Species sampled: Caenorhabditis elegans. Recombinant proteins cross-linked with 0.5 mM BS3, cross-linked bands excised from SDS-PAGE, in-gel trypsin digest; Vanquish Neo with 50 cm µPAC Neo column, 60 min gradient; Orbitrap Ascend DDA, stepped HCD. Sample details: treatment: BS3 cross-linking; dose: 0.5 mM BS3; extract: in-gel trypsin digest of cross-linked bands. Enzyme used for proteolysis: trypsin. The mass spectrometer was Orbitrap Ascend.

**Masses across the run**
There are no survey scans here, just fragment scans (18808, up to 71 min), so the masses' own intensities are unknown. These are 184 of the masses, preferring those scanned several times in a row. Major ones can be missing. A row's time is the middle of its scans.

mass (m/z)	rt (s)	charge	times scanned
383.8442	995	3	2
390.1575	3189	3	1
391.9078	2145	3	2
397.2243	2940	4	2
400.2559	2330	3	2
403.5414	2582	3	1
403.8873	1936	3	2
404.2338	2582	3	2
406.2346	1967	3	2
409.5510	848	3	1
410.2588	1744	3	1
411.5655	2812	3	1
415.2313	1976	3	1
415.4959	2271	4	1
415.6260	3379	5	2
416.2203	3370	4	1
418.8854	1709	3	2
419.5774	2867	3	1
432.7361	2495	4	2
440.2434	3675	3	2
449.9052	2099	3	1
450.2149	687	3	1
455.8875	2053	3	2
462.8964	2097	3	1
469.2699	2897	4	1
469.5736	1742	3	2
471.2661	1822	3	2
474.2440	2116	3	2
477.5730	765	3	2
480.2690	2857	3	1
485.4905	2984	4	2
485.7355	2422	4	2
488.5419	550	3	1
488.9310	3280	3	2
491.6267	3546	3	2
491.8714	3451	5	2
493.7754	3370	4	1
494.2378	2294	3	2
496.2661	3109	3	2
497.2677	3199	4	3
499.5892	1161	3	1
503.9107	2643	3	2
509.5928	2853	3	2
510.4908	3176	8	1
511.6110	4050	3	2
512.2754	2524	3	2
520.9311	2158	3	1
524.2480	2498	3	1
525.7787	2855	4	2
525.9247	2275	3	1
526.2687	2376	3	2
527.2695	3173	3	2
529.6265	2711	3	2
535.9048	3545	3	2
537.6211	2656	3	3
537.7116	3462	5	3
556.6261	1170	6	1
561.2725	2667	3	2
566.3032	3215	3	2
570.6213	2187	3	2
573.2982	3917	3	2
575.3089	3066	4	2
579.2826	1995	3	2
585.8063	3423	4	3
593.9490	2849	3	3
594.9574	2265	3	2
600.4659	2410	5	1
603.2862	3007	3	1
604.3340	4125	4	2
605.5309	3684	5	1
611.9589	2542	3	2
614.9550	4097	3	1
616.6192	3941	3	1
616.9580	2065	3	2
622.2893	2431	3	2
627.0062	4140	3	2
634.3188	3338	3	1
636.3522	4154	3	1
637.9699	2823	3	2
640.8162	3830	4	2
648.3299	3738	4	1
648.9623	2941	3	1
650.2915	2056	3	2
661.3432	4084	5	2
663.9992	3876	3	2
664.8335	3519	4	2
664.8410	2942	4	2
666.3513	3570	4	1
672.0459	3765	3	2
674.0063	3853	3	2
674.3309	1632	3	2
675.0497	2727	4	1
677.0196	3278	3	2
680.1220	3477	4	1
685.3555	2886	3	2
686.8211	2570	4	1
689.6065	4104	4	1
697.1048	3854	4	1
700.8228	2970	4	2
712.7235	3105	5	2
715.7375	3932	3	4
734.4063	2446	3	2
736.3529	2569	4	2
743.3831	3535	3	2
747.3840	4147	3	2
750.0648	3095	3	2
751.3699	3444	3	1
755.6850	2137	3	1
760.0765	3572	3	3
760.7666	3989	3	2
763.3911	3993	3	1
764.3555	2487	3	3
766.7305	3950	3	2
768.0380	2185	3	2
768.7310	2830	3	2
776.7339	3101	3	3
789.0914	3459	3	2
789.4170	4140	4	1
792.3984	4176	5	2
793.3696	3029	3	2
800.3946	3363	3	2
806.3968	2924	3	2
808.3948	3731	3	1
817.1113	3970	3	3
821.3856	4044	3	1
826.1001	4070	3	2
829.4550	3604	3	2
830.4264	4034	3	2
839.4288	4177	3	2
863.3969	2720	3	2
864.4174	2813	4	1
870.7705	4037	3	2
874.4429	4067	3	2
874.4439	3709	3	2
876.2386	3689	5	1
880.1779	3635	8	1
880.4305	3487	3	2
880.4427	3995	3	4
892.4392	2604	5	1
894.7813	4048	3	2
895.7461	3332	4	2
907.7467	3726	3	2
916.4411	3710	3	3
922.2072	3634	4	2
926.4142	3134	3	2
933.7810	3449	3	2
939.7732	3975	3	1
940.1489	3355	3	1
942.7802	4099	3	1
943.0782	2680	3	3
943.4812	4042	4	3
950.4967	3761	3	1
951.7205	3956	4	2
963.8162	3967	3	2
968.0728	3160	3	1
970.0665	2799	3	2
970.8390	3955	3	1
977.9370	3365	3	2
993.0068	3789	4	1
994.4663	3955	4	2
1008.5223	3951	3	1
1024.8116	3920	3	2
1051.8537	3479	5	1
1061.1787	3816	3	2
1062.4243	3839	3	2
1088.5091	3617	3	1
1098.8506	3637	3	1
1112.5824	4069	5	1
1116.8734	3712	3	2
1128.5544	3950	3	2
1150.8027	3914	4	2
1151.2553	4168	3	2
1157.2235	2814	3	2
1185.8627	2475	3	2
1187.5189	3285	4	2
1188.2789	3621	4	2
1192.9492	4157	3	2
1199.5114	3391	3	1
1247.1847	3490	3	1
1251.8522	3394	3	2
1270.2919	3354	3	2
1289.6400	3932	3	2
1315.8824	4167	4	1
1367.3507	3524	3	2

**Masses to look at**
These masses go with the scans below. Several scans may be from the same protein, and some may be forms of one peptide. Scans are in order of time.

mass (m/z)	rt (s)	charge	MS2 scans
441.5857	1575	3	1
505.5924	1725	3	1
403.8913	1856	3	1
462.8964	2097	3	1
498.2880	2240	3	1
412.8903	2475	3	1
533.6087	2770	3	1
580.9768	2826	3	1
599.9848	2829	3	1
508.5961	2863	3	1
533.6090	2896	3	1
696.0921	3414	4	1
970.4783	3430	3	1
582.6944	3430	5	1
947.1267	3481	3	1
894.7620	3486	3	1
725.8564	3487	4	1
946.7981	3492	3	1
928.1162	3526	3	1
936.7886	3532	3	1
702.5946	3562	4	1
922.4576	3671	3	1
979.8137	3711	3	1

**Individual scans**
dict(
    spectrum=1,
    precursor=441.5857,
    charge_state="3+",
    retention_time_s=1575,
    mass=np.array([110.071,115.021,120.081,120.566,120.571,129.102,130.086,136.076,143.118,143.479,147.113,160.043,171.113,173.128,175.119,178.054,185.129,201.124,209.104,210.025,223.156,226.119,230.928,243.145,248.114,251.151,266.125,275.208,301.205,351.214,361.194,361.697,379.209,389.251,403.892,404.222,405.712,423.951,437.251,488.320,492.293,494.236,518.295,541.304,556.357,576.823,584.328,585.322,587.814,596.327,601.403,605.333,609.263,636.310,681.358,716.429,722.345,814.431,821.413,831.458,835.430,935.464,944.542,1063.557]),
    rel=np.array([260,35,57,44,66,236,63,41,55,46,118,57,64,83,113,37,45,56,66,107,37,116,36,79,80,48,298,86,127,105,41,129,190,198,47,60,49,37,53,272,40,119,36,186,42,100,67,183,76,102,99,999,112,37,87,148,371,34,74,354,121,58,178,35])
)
Ions assigned: imm. H (110.07) | y1-H2O (129.10) | y1-NH3 (130.09) | a2 (143.12) | y1 (147.11) | b2 (171.11) | internal-AH (209.10) | internal-HI-CO (223.16) | internal-NK (243.15) | internal-HI (251.15) | internal-GAH (266.13) | y2 (275.21) | y5++ (301.21) | a4 (351.21) | b4 (379.21) | y3 (389.25) | y11+++ (403.89) | y11+++ isotope (404.22) | y4 (488.32) | b5 (492.29) | y9++ (541.30) | y10++ (576.82) | y11-H2O++ (596.33) | y5 (601.40) | y11++ (605.33) | y6 (716.43) | b7 (722.35) | y7-NH3 (814.43) | y7 (831.46) | b8 (835.43) | y8 (944.54)
ID: IGAHIDDIVNKK (99%)

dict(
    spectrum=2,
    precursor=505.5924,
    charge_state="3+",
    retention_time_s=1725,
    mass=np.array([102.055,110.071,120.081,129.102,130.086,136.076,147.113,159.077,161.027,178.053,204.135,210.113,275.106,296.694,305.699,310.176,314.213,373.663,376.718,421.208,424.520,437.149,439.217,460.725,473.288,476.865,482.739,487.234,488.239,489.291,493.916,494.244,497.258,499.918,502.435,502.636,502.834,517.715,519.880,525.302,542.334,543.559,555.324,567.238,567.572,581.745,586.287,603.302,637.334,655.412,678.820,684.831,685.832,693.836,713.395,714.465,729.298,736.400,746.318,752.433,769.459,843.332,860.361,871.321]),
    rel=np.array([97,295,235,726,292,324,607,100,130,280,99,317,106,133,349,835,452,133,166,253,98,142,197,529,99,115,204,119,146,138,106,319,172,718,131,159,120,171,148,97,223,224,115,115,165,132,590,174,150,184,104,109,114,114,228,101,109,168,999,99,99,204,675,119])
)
Ions assigned: imm. E (102.06) | imm. F (120.08) | b2++ (129.10) | y1-NH3 (130.09) | imm. Y (136.08) | y1 (147.11) | y2 (310.18) | y5++ (373.66) | b7-NH3++ (376.72) | y3-H2O (421.21) | internal-C(+57.02)FE (437.15) | y3 (439.22) | y7++ (487.23) | prec-NH3+++ (499.92) | b5-NH3 (525.30) | b5 (542.33) | y4 (586.29) | b10++ (603.30) | b6 (655.41) | b11++ (684.83) | y11++ (693.84) | y5-NH3 (729.30) | y5 (746.32) | b7-NH3 (752.43) | b7 (769.46) | y6-NH3 (843.33) | y6 (860.36)
ID: KKVGELNC(+57.02)FEYK (99%)

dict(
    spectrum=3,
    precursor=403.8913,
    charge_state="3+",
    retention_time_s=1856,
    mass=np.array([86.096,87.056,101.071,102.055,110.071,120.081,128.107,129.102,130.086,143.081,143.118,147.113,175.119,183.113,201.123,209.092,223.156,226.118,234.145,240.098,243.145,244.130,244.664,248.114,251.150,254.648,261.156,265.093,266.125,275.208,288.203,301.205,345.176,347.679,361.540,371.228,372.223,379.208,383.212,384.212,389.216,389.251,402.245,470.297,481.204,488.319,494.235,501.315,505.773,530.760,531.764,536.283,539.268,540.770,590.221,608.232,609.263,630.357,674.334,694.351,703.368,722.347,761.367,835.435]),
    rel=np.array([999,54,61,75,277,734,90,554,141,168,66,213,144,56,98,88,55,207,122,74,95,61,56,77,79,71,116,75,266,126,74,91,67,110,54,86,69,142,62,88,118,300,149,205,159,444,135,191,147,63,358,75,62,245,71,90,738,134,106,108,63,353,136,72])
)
Relative to scan 1, this peptide measures about 113.08 Da lighter. Shared peaks include scan 1's y1, y2, y3, y4 and y5++. Moved by the same mass: scan 1's b4 to 266.13 (b3 here), b5 to 379.21 (b4 here), b7 to 609.26 (b6 here), b8 to 722.35 (b7 here).
Ions assigned: imm. L/I (86.10) | imm. N (87.06) | a2 (101.07) | imm. H (110.07) | y1-H2O (129.10) | y1-NH3 (130.09) | y1 (147.11) | internal-HI-CO (223.16) | internal-NK (243.15) | y4++ (244.66) | b3-H2O (248.11) | internal-HI (251.15) | b3 (266.13) | y2 (275.21) | y5++ (301.21) | y3-NH3 (372.22) | b4 (379.21) | y3 (389.25) | internal-HIDD (481.20) | y4 (488.32) | b5 (494.24) | b6 (609.26) | a7 (694.35) | b7 (722.35)
ID: GAHIDDIVNKK (99%)

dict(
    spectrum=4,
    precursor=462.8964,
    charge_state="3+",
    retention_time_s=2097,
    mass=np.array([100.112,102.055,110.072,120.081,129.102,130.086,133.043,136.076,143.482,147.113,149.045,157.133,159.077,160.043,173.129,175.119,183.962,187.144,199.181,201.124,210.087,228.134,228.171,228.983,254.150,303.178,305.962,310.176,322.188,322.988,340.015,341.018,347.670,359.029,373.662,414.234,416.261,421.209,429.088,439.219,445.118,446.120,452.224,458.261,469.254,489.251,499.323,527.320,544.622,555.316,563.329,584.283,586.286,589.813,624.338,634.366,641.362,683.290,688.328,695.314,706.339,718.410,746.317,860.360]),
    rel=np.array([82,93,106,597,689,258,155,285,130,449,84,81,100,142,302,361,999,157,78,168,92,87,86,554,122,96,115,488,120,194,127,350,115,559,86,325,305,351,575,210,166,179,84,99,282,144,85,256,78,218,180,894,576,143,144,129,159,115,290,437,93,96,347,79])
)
Compared with scan 2, this peptide measures about 128.09 Da lighter. Recurring here: that scan's y1, y2, y3, y4, y5, y5++ and y6. Shifted by that mass: that scan's b6 to 527.32 (b5 here), b7 to 641.36 (b6 here).
Ions assigned: imm. E (102.06) | imm. F (120.08) | y1-H2O (129.10) | y1-NH3 (130.09) | imm. C(cam) (133.04) | imm. Y (136.08) | y1 (147.11) | b2 (228.17) | y2 (310.18) | y5++ (373.66) | b4 (414.23) | y3-H2O (421.21) | y3 (439.22) | a5 (499.32) | b5 (527.32) | y4 (586.29) | b6-NH3 (624.34) | b6 (641.36) | y5 (746.32) | y6 (860.36)
ID: KVGELNC(+57.02)FEYK (99%)

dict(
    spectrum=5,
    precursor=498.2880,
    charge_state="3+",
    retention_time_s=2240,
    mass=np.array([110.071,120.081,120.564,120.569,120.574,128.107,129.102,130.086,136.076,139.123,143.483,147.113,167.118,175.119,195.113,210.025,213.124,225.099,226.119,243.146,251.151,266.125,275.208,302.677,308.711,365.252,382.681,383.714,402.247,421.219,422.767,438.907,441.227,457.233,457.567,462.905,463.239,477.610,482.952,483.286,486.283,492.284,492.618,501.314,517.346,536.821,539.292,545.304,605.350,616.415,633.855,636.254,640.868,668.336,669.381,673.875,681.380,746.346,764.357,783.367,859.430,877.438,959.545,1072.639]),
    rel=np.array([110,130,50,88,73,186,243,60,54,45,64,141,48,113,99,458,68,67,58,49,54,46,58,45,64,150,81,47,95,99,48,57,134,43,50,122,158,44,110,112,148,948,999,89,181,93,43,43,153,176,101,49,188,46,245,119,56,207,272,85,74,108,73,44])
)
Ions assigned: imm. H (110.07) | a1 (128.11) | y1-H2O (129.10) | y1-NH3 (130.09) | y1 (147.11) | b2-H2O (195.11) | b2 (213.12) | internal-NK (243.15) | internal-HI (251.15) | internal-GAH (266.13) | y2 (275.21) | y5++ (308.71) | y6++ (365.25) | b7++ (382.68) | b4 (421.22) | y7++ (422.77) | prec-H2O+++ (492.28) | prec-H2O+++ isotope (492.62) | y4 (517.35) | y9++ (536.82) | y10++ (605.35) | y5 (616.42) | y11++ (640.87) | y12++ (669.38) | b12++ (673.88) | b7-H2O (746.35) | b7 (764.36) | b8-H2O (859.43) | b8 (877.44) | y8 (959.55) | y9 (1072.64)
ID: (+42.01)-IGAHIDDIVNKKK (85%) / another sequence or form (15%)

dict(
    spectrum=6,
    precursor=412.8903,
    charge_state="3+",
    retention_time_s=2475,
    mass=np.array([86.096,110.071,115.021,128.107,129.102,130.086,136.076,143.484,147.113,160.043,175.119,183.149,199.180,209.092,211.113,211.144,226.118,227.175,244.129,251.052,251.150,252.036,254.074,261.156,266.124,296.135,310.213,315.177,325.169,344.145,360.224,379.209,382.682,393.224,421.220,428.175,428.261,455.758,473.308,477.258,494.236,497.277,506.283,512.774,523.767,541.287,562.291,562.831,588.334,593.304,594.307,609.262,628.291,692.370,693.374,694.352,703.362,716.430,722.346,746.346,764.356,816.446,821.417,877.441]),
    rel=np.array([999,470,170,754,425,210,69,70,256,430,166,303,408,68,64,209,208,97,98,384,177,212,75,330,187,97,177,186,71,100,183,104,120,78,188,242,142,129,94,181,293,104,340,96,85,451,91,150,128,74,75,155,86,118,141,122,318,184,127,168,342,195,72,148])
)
Relative to scan 5, this peptide measures about 256.19 Da lighter. The peaks in common include scan 5's b4, b7, b7++, b8 and y1. Shifted by that mass, divided by the ion's charge: scan 5's y4 to 261.16 (y2 here), y5 to 360.22 (y3 here), y8 to 703.36 (y6 here), y9 to 816.45 (y7 here), y10++ to 477.26 (y8++ here).
Ions assigned: imm. L/I (86.10) | imm. H (110.07) | a1 (128.11) | y1-H2O (129.10) | y1-NH3 (130.09) | y1 (147.11) | b4++ (211.11) | y2-NH3 (244.13) | internal-HI (251.15) | y2 (261.16) | internal-GAH (266.12) | b6++ (325.17) | internal-IDD (344.15) | y3 (360.22) | internal-GAHI (379.21) | b7++ (382.68) | a4 (393.22) | b4 (421.22) | y4 (473.31) | y8++ (477.26) | y9++ (512.77) | y10++ (541.29) | y5 (588.33) | y6 (703.36) | b7-H2O (746.35) | b7 (764.36) | y7 (816.45) | b8 (877.44)
ID: (+42.01)-IGAHIDDIVNK (85%) / another sequence or form (15%)

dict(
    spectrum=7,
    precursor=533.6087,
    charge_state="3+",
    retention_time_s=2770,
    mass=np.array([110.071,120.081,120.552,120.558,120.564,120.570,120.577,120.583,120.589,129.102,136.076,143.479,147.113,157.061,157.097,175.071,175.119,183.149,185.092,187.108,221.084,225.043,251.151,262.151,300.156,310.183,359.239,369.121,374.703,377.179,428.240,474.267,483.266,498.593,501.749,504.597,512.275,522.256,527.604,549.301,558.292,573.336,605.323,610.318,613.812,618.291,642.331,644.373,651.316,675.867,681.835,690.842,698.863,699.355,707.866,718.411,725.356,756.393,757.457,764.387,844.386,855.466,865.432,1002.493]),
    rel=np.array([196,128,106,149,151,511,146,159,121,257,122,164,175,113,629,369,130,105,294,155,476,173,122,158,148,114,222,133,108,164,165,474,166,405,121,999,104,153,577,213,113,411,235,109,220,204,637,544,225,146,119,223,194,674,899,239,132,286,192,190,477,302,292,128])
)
Ions assigned: imm. H (110.07) | y1-H2O (129.10) | y1 (147.11) | a2 (157.10) | b2 (185.09) | y8++ (501.75) | y12+++ (504.60) | prec-CH4SO+++ (512.28) | y4 (522.26) | prec-H2O+++ (527.60) | y9++ (558.29) | y11-CH4SO++ (675.87) | y11-H2O++ (698.86) | y11-NH3++ (699.36) | y11++ (707.87) | y12++ (756.39) | y6 (764.39) | y7 (865.43) | y8 (1002.49)
ID: SPLE(+57.02)IHTIEDM(+15.99)IK (75%) / another sequence or form (25%)

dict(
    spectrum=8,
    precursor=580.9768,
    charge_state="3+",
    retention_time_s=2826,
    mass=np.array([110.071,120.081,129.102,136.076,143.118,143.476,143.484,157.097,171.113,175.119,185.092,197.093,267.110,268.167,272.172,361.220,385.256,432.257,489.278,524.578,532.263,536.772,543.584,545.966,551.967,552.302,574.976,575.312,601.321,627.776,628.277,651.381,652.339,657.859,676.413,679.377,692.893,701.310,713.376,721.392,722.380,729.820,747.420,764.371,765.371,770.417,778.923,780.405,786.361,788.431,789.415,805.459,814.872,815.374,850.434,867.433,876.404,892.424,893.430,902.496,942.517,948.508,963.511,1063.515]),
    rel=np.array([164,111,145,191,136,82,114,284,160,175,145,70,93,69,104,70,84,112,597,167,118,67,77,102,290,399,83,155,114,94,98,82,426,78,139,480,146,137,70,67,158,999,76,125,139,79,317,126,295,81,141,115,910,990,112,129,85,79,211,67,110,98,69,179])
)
Ions assigned: imm. H (110.07) | y1-H2O (129.10) | a2 (157.10) | b2 (185.09) | y14+++ (551.97) | y14+++ isotope (552.30) | prec-H2O+++ (574.98) | prec-H2O+++ isotope (575.31) | y10++ (601.32) | y11++ (657.86) | y12-H2O++ (713.38) | y6 (721.39) | y12++ (722.38) | y13++ (778.92) | y7 (850.43) | y8 (963.51)
ID: SPLEIHTIEDM(+15.99)IKAK (99%)

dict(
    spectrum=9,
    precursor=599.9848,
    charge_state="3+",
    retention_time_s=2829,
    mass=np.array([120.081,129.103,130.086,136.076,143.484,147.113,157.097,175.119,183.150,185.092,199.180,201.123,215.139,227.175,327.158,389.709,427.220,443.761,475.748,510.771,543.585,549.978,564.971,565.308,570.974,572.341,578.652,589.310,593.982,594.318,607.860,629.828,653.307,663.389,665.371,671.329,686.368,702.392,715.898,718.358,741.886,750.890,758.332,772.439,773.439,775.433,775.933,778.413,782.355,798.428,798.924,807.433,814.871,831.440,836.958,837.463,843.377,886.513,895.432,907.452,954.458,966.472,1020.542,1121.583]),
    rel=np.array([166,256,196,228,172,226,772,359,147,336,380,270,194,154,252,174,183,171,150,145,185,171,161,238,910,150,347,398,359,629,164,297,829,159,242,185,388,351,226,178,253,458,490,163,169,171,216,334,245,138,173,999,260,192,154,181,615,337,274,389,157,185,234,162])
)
Relative to scan 8, this peptide measures about 57.02 Da heavier. Shared peaks include scan 8's b2. Shifted by that mass, divided by the ion's charge: scan 8's y7 to 907.45, y10++ to 629.83, y11++ to 686.37, y12++ to 750.89, y13++ to 807.43.
Ions assigned: y1-H2O (129.10) | y1-NH3 (130.09) | y1 (147.11) | a2 (157.10) | b2 (185.09) | y2-NH3 (201.12) | b7++ (389.71) | b4 (427.22) | b9++ (510.77) | y14+++ (570.97) | prec-CH4SO+++ (578.65) | prec-H2O+++ (593.98) | prec-NH3+++ (594.32) | y10++ (629.83) | y5 (663.39) | y11++ (686.37) | y12-H2O++ (741.89) | y12++ (750.89) | y13-CH4SO++ (775.43) | y13-CH4SO++ isotope (775.93) | b7 (778.41) | y13-H2O++ (798.43) | y13-NH3++ (798.92) | y13++ (807.43) | y7 (907.45) | b9 (1020.54) | y9 (1121.58)
ID: SPLEIHTIEDM(+15.99)IK(+57.02)AK (70%) / another sequence or form (30%)

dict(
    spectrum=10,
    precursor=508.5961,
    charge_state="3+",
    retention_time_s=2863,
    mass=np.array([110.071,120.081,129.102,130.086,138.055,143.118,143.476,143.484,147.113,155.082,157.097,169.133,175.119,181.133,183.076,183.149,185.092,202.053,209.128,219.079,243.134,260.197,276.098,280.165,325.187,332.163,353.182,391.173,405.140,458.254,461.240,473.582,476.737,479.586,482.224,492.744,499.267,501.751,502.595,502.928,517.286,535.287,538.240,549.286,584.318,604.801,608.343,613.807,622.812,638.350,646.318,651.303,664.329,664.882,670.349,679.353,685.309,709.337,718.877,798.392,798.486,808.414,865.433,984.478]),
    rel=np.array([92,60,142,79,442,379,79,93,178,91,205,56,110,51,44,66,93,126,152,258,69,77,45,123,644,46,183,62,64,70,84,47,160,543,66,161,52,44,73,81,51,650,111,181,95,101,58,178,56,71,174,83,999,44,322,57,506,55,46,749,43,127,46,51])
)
Ions assigned: none made
ID: not identified

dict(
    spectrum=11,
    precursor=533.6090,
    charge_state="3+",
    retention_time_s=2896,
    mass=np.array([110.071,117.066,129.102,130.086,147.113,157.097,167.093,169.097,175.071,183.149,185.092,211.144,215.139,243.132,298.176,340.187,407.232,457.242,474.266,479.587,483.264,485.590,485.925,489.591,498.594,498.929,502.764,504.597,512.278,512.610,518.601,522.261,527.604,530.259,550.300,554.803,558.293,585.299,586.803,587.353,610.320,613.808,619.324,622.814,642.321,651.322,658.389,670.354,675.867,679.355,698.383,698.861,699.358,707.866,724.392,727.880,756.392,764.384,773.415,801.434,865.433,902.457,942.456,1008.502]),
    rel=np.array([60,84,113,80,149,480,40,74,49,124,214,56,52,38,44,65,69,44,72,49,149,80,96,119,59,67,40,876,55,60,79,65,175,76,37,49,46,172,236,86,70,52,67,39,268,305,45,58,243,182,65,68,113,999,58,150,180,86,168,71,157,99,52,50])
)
Relative to scan 8, this peptide measures about 142.10 Da lighter. Recurring here: that scan's b2. Shifted by that mass, divided by the ion's charge: that scan's y10++ to 530.26 (y8++ here), y11++ to 586.80 (y9++ here), y12++ to 651.32 (y10++ here), y13++ to 707.87 (y11++ here), y14+++ to 504.60 (y12+++ here).
Ions assigned: imm. H (110.07) | y1-H2O (129.10) | y1-NH3 (130.09) | y1 (147.11) | a2 (157.10) | internal-PL-CO (183.15) | b2 (185.09) | internal-PL (211.14) | internal-TI (215.14) | internal-LE (243.13) | b3 (298.18) | internal-PLE (340.19) | y3 (407.23) | y12+++ (504.60) | prec-CH4SO+++ (512.28) | prec-CH4SO+++ isotope (512.61) | y4 (522.26) | prec-H2O+++ (527.60) | y8++ (530.26) | internal-LEIH(+57.02) (550.30) | y9-CH4SO++ (554.80) | y9++ (586.80) | y10-CH4SO++ (619.32) | y10-H2O++ (642.32) | y10++ (651.32) | y11-CH4SO++ (675.87) | y11-H2O++ (698.86) | y11-NH3++ (699.36) | y11++ (707.87) | y12-CH4SO++ (724.39) | y12++ (756.39) | y6 (764.38) | y7-CH4SO (801.43) | y7 (865.43)
ID: SPLEIH(+57.02)TIEDM(+15.99)IK (70%) / another sequence or form (30%)

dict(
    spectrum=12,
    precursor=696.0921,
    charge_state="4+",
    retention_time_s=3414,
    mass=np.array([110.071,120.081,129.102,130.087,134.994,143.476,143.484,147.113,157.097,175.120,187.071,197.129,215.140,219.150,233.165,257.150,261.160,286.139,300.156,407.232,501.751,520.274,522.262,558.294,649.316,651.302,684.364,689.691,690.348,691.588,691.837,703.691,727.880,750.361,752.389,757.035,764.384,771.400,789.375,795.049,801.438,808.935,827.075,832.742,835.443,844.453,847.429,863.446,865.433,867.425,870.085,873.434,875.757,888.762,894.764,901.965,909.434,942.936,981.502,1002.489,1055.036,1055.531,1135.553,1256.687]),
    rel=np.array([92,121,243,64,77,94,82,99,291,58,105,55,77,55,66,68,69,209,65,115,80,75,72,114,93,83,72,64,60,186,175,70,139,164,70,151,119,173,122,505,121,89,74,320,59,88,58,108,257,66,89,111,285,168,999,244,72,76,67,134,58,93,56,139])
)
Ions assigned: imm. H (110.07) | imm. F (120.08) | a2 (129.10) | y1-NH3 (130.09) | y1 (147.11) | b2 (157.10) | internal-GE (187.07) | internal-TI-H2O (197.13) | internal-TI (215.14) | b3 (286.14) | internal-GEL (300.16) | y3 (407.23) | y8++ (501.75) | y4 (522.26) | y9++ (558.29) | y5 (651.30) | prec-H2O++++ (691.59) | prec-NH3++++ (691.84) | y17+++ (703.69) | y12++ (727.88) | y18+++ (757.04) | y6 (764.38) | y13++ (771.40) | y19+++ (795.05) | y7-CH4SO (801.44) | y20+++ (832.74) | y14++ (835.44) | y7-H2O (847.43) | y7 (865.43) | y21+++ (875.76) | y22+++ (894.76) | y16++ (981.50) | y8 (1002.49) | y17++ (1055.04) | y17++ isotope (1055.53)
ID: VGELNC(+57.02)FEYKSPLEIHTIEDM(+15.99)IK (99%)

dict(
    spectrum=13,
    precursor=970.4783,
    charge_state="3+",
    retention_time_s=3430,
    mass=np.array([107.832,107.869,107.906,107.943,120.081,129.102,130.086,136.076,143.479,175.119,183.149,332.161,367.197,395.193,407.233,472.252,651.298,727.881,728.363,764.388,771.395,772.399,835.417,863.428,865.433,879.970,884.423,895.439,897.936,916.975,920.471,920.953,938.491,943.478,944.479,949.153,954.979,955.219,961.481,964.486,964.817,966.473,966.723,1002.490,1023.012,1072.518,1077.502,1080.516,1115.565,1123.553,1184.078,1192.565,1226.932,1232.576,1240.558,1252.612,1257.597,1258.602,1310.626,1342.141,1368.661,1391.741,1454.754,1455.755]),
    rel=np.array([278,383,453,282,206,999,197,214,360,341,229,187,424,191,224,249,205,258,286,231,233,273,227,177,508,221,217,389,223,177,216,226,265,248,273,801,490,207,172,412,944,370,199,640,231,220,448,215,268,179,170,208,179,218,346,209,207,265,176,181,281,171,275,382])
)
Relative to scan 12, the neutral mass is about 128.07 Da heavier. Shared peaks include that scan's y3, y5, y6, y7, y8, y12++ and y13++.
Ions assigned: imm. F (120.08) | y1-H2O (129.10) | y1-NH3 (130.09) | imm. Y (136.08) | y3 (407.23) | y5 (651.30) | y12++ (727.88) | y6 (764.39) | y13++ (771.40) | y7 (865.43) | b15++ (897.94) | y15++ (916.98) | y8-CH4SO (938.49) | prec-CH4SO+++ (949.15) | prec-H2O+++ (964.49) | prec-NH3+++ (964.82) | y8 (1002.49) | b17++ (1023.01) | b9 (1077.50) | y9 (1115.57) | b10 (1240.56) | b11 (1368.66) | y12 (1454.75) | y12 isotope (1455.76)
ID: KVGELNC(+57.02)FEYKSPLEIHTIEDM(+15.99)IK (90%)

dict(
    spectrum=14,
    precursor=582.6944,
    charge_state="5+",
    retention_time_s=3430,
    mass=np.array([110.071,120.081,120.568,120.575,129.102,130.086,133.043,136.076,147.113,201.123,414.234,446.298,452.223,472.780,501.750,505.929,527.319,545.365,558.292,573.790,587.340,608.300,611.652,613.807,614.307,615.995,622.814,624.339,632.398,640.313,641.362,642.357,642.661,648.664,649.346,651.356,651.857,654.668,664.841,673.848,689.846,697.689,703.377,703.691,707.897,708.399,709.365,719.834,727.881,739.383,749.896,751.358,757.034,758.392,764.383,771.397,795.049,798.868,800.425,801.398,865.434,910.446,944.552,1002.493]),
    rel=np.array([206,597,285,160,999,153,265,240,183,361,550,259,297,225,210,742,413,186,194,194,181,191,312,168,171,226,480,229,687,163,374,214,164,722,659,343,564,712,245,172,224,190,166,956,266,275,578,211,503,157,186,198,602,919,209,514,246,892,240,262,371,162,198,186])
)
Same neutral mass as scan 13, in a different charge state and at about the same time. Recurring here: scan 13's y6, y7, y8, y12++ and y13++.
Ions assigned: imm. H (110.07) | imm. F (120.08) | y1-H2O (129.10) | y1-NH3 (130.09) | imm. C(cam) (133.04) | imm. Y (136.08) | y1 (147.11) | b4 (414.23) | y8++ (501.75) | b5 (527.32) | y9++ (558.29) | y15+++ (611.65) | y10-H2O++ (613.81) | y10-H2O++ isotope (614.31) | y10++ (622.81) | b6-NH3 (624.34) | b6 (641.36) | y16+++ (654.67) | y17+++ (703.69) | b12-NH3++ (719.83) | y12++ (727.88) | y18+++ (757.03) | y6 (764.38) | y13++ (771.40) | y19+++ (795.05) | b7 (801.40) | y7 (865.43) | y8 (1002.49)
ID: KVGELNC(+57.02)FEYKSPLEIHTIEDM(+15.99)IK (99%)

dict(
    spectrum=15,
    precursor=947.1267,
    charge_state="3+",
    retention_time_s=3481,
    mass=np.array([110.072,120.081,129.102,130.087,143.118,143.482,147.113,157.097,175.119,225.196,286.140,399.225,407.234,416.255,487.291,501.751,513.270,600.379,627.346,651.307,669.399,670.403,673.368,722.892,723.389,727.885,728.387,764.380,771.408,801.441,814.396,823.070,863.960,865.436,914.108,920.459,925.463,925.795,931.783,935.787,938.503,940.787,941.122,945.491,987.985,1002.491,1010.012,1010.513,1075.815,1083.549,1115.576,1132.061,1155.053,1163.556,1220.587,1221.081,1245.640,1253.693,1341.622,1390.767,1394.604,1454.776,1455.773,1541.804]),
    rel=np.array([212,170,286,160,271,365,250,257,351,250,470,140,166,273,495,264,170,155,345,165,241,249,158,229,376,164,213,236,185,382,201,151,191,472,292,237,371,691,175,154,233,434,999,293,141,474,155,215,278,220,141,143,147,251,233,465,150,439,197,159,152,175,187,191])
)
Against scan 12, this peptide measures about 58.02 Da heavier. Shared peaks include scan 12's y3, y5, y6, y7, y8, y8++, y12++ and y13++. Shifted by that mass, divided by the ion's charge: that scan's y16++ to 1010.51, y22+++ to 914.11.
Ions assigned: imm. H (110.07) | imm. F (120.08) | a2 (129.10) | y1-NH3 (130.09) | y1 (147.11) | b2 (157.10) | b3 (286.14) | b4 (399.23) | y3 (407.23) | y8++ (501.75) | b5 (513.27) | y5 (651.31) | y12++ (727.89) | y12++ isotope (728.39) | y6 (764.38) | y13++ (771.41) | y7-CH4SO (801.44) | y7 (865.44) | y22+++ (914.11) | prec-CH4SO+++ (925.80) | y8-CH4SO (938.50) | prec-H2O+++ (941.12) | b16++ (987.99) | y8 (1002.49) | y16++ (1010.51) | y9 (1115.58) | y18-H2O++ (1155.05) | y19++ (1221.08) | y12-CH4SO (1390.77) | y12 (1454.78) | y12 isotope (1455.77) | y13 (1541.80)
ID: VGELNC(+57.02)FEYK(+58.01)SPLEIHTIEDM(+15.99)IK (70%) / another sequence or form (30%)

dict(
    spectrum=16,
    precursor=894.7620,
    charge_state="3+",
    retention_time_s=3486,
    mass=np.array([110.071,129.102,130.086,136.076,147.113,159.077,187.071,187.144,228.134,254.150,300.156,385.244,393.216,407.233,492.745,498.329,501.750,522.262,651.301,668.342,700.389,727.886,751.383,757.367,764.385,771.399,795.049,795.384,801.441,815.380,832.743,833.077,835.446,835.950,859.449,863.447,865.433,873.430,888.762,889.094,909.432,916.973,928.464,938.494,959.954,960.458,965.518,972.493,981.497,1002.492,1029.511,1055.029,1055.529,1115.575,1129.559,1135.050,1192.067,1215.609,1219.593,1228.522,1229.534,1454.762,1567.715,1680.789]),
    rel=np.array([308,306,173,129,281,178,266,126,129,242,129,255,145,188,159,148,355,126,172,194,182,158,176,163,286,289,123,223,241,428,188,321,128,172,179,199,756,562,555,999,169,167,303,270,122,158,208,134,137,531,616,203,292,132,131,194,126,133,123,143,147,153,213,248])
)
Relative to scan 12, the neutral mass is about 99.08 Da lighter. Shared peaks include that scan's y8++, y12++, y13++, y14++, y16++, y17++, y19+++ and y20+++.
Ions assigned: imm. H (110.07) | y1-H2O (129.10) | y1-NH3 (130.09) | imm. Y (136.08) | y1 (147.11) | a2 (159.08) | b2 (187.07) | internal-LN (228.13) | b3 (300.16) | y3 (407.23) | y8-H2O++ (492.75) | y8++ (501.75) | y4 (522.26) | y5 (651.30) | y6-CH4SO (700.39) | y12++ (727.89) | y6 (764.39) | y13++ (771.40) | y19+++ (795.05) | y19+++ isotope (795.38) | y20+++ (832.74) | y20+++ isotope (833.08) | y14++ (835.45) | y14++ isotope (835.95) | y7 (865.43) | prec-CH4SO+++ (873.43) | prec-H2O+++ (888.76) | prec-NH3+++ (889.09) | b15++ (909.43) | y15++ (916.97) | y8-CH4SO (938.49) | b16++ (959.95) | b16++ isotope (960.46) | y16-H2O++ (972.49) | y16++ (981.50) | y8 (1002.49) | y17++ (1055.03) | y17++ isotope (1055.53) | y9 (1115.58) | y18++ (1135.05) | y19++ (1192.07) | b10 (1228.52) | b10 isotope (1229.53) | y12 (1454.76) | b13 (1567.72) | b14 (1680.79)
ID: GELNC(+57.02)FEYKSPLEIHTIEDM(+15.99)IK (99%)

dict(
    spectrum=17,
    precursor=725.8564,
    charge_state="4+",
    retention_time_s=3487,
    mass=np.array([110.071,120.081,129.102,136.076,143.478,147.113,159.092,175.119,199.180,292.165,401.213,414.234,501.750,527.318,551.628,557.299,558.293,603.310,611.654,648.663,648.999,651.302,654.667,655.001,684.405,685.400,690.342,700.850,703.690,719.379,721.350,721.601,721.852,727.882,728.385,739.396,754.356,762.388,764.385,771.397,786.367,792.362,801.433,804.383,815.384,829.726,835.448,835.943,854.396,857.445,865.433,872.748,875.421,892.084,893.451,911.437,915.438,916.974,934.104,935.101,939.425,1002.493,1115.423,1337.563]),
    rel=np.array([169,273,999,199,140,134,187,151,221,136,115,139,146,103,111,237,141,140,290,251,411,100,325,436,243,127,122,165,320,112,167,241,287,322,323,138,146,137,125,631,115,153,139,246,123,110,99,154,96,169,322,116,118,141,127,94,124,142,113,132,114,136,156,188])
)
Relative to scan 13, this peptide measures about 9.02 Da lighter. The peaks in common include scan 13's y5, y6, y7, y8, y12++, y13++ and y15++.
Ions assigned: imm. H (110.07) | imm. F (120.08) | y1-H2O (129.10) | imm. Y (136.08) | y1 (147.11) | internal-YK (292.17) | b4 (414.23) | y8++ (501.75) | b5 (527.32) | y14+++ (557.30) | y9++ (558.29) | y15+++ (611.65) | y5 (651.30) | y16+++ (654.67) | y16+++ isotope (655.00) | y17+++ (703.69) | prec-H2O++++ (721.35) | prec-NH3++++ (721.60) | prec-NH3++++ isotope (721.85) | y12++ (727.88) | y12++ isotope (728.39) | y13-CH4SO++ (739.40) | y13-H2O++ (762.39) | y6 (764.39) | y13++ (771.40) | b7 (792.36) | y7-CH4SO (801.43) | y20+++ (829.73) | y14++ (835.45) | y14++ isotope (835.94) | y7 (865.43) | y21+++ (872.75) | y15++ (916.97) | b8 (939.43) | y8 (1002.49)
ID: KVGELNC(+47.98)FEYKSPLEIHTIEDM(+15.99)IK (85%) / another sequence or form (15%)

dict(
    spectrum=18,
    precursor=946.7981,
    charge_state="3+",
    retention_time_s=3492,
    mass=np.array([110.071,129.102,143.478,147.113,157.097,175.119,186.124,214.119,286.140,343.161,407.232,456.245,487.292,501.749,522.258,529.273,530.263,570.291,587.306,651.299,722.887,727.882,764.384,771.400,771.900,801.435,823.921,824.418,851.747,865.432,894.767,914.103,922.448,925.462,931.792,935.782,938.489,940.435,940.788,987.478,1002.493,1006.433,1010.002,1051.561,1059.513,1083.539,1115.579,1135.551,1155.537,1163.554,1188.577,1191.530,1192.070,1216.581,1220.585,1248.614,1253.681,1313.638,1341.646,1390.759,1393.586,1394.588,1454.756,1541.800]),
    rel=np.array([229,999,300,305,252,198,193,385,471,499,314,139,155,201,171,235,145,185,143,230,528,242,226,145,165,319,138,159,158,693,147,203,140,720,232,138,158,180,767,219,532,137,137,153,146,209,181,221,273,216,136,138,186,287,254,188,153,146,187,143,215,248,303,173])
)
Compared with scan 12, this peptide measures about 57.03 Da heavier. Recurring here: that scan's y5, y6, y7, y8, y8++, y12++, y13++ and y22+++.
Ions assigned: imm. H (110.07) | a1 (129.10) | y1 (147.11) | b1 (157.10) | a2 (186.12) | b2 (214.12) | b3 (343.16) | y3 (407.23) | b4 (456.25) | y8++ (501.75) | y4 (522.26) | b5 (570.29) | y5-CH4SO (587.31) | y5 (651.30) | y12++ (727.88) | y6 (764.38) | y13++ (771.40) | y13++ isotope (771.90) | y7-CH4SO (801.44) | y7 (865.43) | y22+++ (894.77) | prec-CH4SO+++ (925.46) | y8-CH4SO (938.49) | prec-H2O+++ (940.79) | b16++ (987.48) | y8 (1002.49) | b8 (1006.43) | y9 (1115.58) | y19++ (1192.07) | b20++ (1216.58) | y20++ (1248.61) | y22++ (1341.65) | y12-CH4SO (1390.76) | y12 (1454.76) | y13 (1541.80)
ID: (+57.02)-VGELNC(+57.02)FEYKSPLEIHTIEDM(+15.99)IK (85%) / another sequence or form (15%)

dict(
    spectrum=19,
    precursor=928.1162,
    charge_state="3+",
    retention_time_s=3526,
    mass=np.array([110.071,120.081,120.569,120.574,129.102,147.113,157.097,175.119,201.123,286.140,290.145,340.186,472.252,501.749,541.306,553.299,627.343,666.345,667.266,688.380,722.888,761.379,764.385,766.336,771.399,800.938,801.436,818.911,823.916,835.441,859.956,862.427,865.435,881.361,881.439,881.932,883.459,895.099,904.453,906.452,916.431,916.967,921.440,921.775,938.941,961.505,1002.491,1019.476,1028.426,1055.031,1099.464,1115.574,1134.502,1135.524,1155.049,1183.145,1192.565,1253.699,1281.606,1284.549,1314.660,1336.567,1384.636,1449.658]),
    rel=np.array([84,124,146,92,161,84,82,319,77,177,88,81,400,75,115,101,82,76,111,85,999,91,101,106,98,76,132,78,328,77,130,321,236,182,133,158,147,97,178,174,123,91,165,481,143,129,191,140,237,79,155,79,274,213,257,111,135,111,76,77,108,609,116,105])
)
Against scan 12, this peptide measures about 0.99 Da heavier. The peaks in common include that scan's y1, y6, y7, y8, y8++, y13++, y14++ and y17++.
Ions assigned: imm. H (110.07) | imm. F (120.08) | a2 (129.10) | y1 (147.11) | b2 (157.10) | b3 (286.14) | y8++ (501.75) | y6 (764.39) | y13++ (771.40) | y7-CH4SO (801.44) | y14++ (835.44) | y7 (865.44) | y15++ (916.97) | y8 (1002.49) | y17++ (1055.03) | y9 (1115.57) | y19++ (1192.57)
ID: VGELN(+0.98)C(+57.02)FEYKSPLEIHTIEDM(+15.99)IK (95%)

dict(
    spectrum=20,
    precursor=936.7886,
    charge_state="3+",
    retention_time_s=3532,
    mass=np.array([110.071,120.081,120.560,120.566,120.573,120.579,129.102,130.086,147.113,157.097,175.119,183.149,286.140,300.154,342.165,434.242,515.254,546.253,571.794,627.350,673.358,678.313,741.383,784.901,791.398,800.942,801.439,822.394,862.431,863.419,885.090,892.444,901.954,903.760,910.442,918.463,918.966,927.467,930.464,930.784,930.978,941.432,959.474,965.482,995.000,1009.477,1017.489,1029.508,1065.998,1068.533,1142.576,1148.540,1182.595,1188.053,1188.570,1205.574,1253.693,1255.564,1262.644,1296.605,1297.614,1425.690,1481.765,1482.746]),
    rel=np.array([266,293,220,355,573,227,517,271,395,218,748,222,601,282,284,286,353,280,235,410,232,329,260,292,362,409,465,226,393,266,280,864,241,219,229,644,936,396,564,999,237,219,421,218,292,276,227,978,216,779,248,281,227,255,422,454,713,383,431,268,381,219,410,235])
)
Ions assigned: none made
ID: no confident match

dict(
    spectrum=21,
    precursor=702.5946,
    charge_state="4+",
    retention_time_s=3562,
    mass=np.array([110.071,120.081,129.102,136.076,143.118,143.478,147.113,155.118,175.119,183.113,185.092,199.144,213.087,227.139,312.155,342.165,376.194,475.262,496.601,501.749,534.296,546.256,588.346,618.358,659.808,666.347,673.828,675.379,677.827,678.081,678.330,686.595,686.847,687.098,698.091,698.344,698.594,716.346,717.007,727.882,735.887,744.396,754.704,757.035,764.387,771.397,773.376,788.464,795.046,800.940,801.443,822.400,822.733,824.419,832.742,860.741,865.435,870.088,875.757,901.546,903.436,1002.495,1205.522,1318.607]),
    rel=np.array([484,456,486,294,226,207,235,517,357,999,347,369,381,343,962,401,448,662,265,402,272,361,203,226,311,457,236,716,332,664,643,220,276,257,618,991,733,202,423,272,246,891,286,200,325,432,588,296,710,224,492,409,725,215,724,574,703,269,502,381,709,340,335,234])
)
Ions assigned: imm. H (110.07) | imm. F (120.08) | y1-H2O (129.10) | imm. Y (136.08) | y1 (147.11) | a2 (155.12) | b2 (183.11) | internal-SP (185.09) | b3 (312.16) | y8++ (501.75) | prec-CH4SO++++ (686.60) | prec-CH4SO++++ isotope (686.85) | prec-CH4SO++++ 2nd isotope (687.10) | prec-H2O++++ (698.09) | prec-NH3++++ (698.34) | prec-NH3++++ isotope (698.59) | y12++ (727.88) | y18+++ (757.04) | y6 (764.39) | y13++ (771.40) | b13-H2O++ (773.38) | y19+++ (795.05) | y20+++ (832.74) | y7 (865.44) | y21+++ (875.76) | b15++ (903.44) | y8 (1002.50)
ID: (+26.02)-VGELNC(+57.02)FEYKSPLEIHTIEDM(+15.99)IK (35%) / another sequence or form (65%)

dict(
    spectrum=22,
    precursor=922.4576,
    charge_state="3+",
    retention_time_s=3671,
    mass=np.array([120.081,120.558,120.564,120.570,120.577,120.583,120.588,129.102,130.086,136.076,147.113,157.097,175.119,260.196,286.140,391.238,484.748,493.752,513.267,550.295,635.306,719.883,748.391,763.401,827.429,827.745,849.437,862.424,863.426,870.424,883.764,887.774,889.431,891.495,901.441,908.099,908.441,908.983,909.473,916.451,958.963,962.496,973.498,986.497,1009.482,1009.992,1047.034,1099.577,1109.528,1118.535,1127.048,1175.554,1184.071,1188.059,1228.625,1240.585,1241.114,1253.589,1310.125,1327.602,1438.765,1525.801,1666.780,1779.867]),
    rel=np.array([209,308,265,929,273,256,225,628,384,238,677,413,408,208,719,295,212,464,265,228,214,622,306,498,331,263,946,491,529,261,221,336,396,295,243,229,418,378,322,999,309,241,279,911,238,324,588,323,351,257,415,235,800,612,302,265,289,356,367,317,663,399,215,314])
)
Relative to scan 12, the neutral mass is about 15.99 Da lighter. Recurring here: that scan's b2, b3 and y1. Moved by the same mass: scan 12's y3 to 391.24, y5 to 635.31, y6 to 748.39, y7 to 849.44, y8 to 986.50.
Ions assigned: imm. F (120.08) | a2 (129.10) | y1-NH3 (130.09) | imm. Y (136.08) | y1 (147.11) | b2 (157.10) | y2 (260.20) | b3 (286.14) | y3 (391.24) | y8-H2O++ (484.75) | y8++ (493.75) | b5 (513.27) | y9++ (550.30) | y5 (635.31) | y12++ (719.88) | y6 (748.39) | y13++ (763.40) | y7 (849.44) | y21+++ (870.42) | y22+++ (889.43) | y15++ (908.98) | prec-H2O+++ (916.45) | b16++ (958.96) | y16++ (973.50) | y8 (986.50) | b17++ (1009.48) | b17++ isotope (1009.99) | y17++ (1047.03) | y9 (1099.58) | y18-NH3++ (1118.54) | y18++ (1127.05) | y19-NH3++ (1175.55) | y19++ (1184.07) | b20++ (1188.06) | y10 (1228.63) | b21++ (1253.59) | b22++ (1310.13) | b11 (1327.60) | y12 (1438.77) | y13 (1525.80) | b14 (1666.78) | b15 (1779.87)
ID: VGELNC(+57.02)FEYKSPLEIHTIEDMIK (99%)

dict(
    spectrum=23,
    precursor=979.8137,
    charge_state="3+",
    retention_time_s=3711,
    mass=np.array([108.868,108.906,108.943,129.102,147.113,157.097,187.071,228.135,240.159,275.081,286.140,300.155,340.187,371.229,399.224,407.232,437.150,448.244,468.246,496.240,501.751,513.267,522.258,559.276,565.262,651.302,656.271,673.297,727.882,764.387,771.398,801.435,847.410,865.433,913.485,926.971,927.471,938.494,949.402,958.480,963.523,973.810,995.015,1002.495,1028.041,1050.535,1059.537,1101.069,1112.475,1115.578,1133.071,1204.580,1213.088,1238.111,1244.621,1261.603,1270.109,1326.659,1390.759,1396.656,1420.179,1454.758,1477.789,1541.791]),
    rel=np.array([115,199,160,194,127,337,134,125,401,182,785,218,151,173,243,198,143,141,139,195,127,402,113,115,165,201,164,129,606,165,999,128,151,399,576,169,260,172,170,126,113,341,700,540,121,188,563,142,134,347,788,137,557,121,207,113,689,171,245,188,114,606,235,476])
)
Against scan 14, the neutral mass is about 27.98 Da heavier. Shared peaks include scan 14's y1, y6, y7, y8, y8++, y12++ and y13++.
Ions assigned: y1-H2O (129.10) | y1 (147.11) | internal-VGE (286.14) | internal-GEL (300.16) | internal-PLE (340.19) | internal-VGEL (399.22) | y3 (407.23) | internal-C(+57.02)FE (437.15) | y8++ (501.75) | y4 (522.26) | y5 (651.30) | y12++ (727.88) | y6 (764.39) | y13++ (771.40) | y7-CH4SO (801.44) | b14++ (847.41) | y7 (865.43) | y8-CH4SO (938.49) | prec-CH4SO+++ (958.48) | prec-H2O+++ (973.81) | y8 (1002.50) | y9 (1115.58) | y10 (1244.62) | y12-CH4SO (1390.76) | b11 (1396.66) | y12 (1454.76) | y13-CH4SO (1477.79) | y13 (1541.79)
ID: KVGELNC(+57.02)FEYK(+27.99)SPLEIHTIEDM(+15.99)IK (70%) / (+27.99)-KVGELNC(+57.02)FEYKSPLEIHTIEDM(+15.99)IK (15%) / another sequence or form (15%)
The site of the modification is ambiguous.

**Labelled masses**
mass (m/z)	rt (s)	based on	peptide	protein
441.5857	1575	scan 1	IGAHIDDIVNKK	dpy-26
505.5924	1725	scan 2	KKVGELNC(+57.02)FEYK	dpy-26
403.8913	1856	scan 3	GAHIDDIVNKK	dpy-26
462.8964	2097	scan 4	KVGELNC(+57.02)FEYK	dpy-26
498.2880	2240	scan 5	(+42.01)-IGAHIDDIVNKKK	dpy-26
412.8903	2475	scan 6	(+42.01)-IGAHIDDIVNK	dpy-26
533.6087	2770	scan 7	SPLE(+57.02)IHTIEDM(+15.99)IK (uncertain)	dpy-26, if the peptide is right
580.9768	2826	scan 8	SPLEIHTIEDM(+15.99)IKAK	dpy-26
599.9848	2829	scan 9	SPLEIHTIEDM(+15.99)IK(+57.02)AK (uncertain)	dpy-26, if the peptide is right
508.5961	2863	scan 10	unknown	-
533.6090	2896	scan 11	SPLEIH(+57.02)TIEDM(+15.99)IK (uncertain)	dpy-26, if the peptide is right
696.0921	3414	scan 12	VGELNC(+57.02)FEYKSPLEIHTIEDM(+15.99)IK	dpy-26
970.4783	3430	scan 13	KVGELNC(+57.02)FEYKSPLEIHTIEDM(+15.99)IK	dpy-26
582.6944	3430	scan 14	KVGELNC(+57.02)FEYKSPLEIHTIEDM(+15.99)IK	dpy-26
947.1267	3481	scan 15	VGELNC(+57.02)FEYK(+58.01)SPLEIHTIEDM(+15.99)IK (uncertain)	dpy-26, if the peptide is right
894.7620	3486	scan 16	GELNC(+57.02)FEYKSPLEIHTIEDM(+15.99)IK	dpy-26
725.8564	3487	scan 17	KVGELNC(+47.98)FEYKSPLEIHTIEDM(+15.99)IK	dpy-26
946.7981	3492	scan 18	(+57.02)-VGELNC(+57.02)FEYKSPLEIHTIEDM(+15.99)IK	dpy-26
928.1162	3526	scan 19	VGELN(+0.98)C(+57.02)FEYKSPLEIHTIEDM(+15.99)IK	dpy-26
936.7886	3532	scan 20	unknown	-
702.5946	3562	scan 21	(+26.02)-VGELNC(+57.02)FEYKSPLEIHTIEDM(+15.99)IK (only a guess)	dpy-26, if the peptide is right
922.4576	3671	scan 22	VGELNC(+57.02)FEYKSPLEIHTIEDMIK	dpy-26
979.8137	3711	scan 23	KVGELNC(+57.02)FEYK(+27.99)SPLEIHTIEDM(+15.99)IK (site uncertain)	dpy-26

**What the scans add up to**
- Scans 1, 2, 3, 4, 5, 6, 8, 12, 13, 14, 16, 17, 18, 19, 22 and 23: 10 peptides of Condensin complex subunit dpy-26 (dpy-26, G5EGE9). These scans cover residues 54-91 of its 1263 residues. Scans 7, 9, 11, 15 and 21 may belong here too.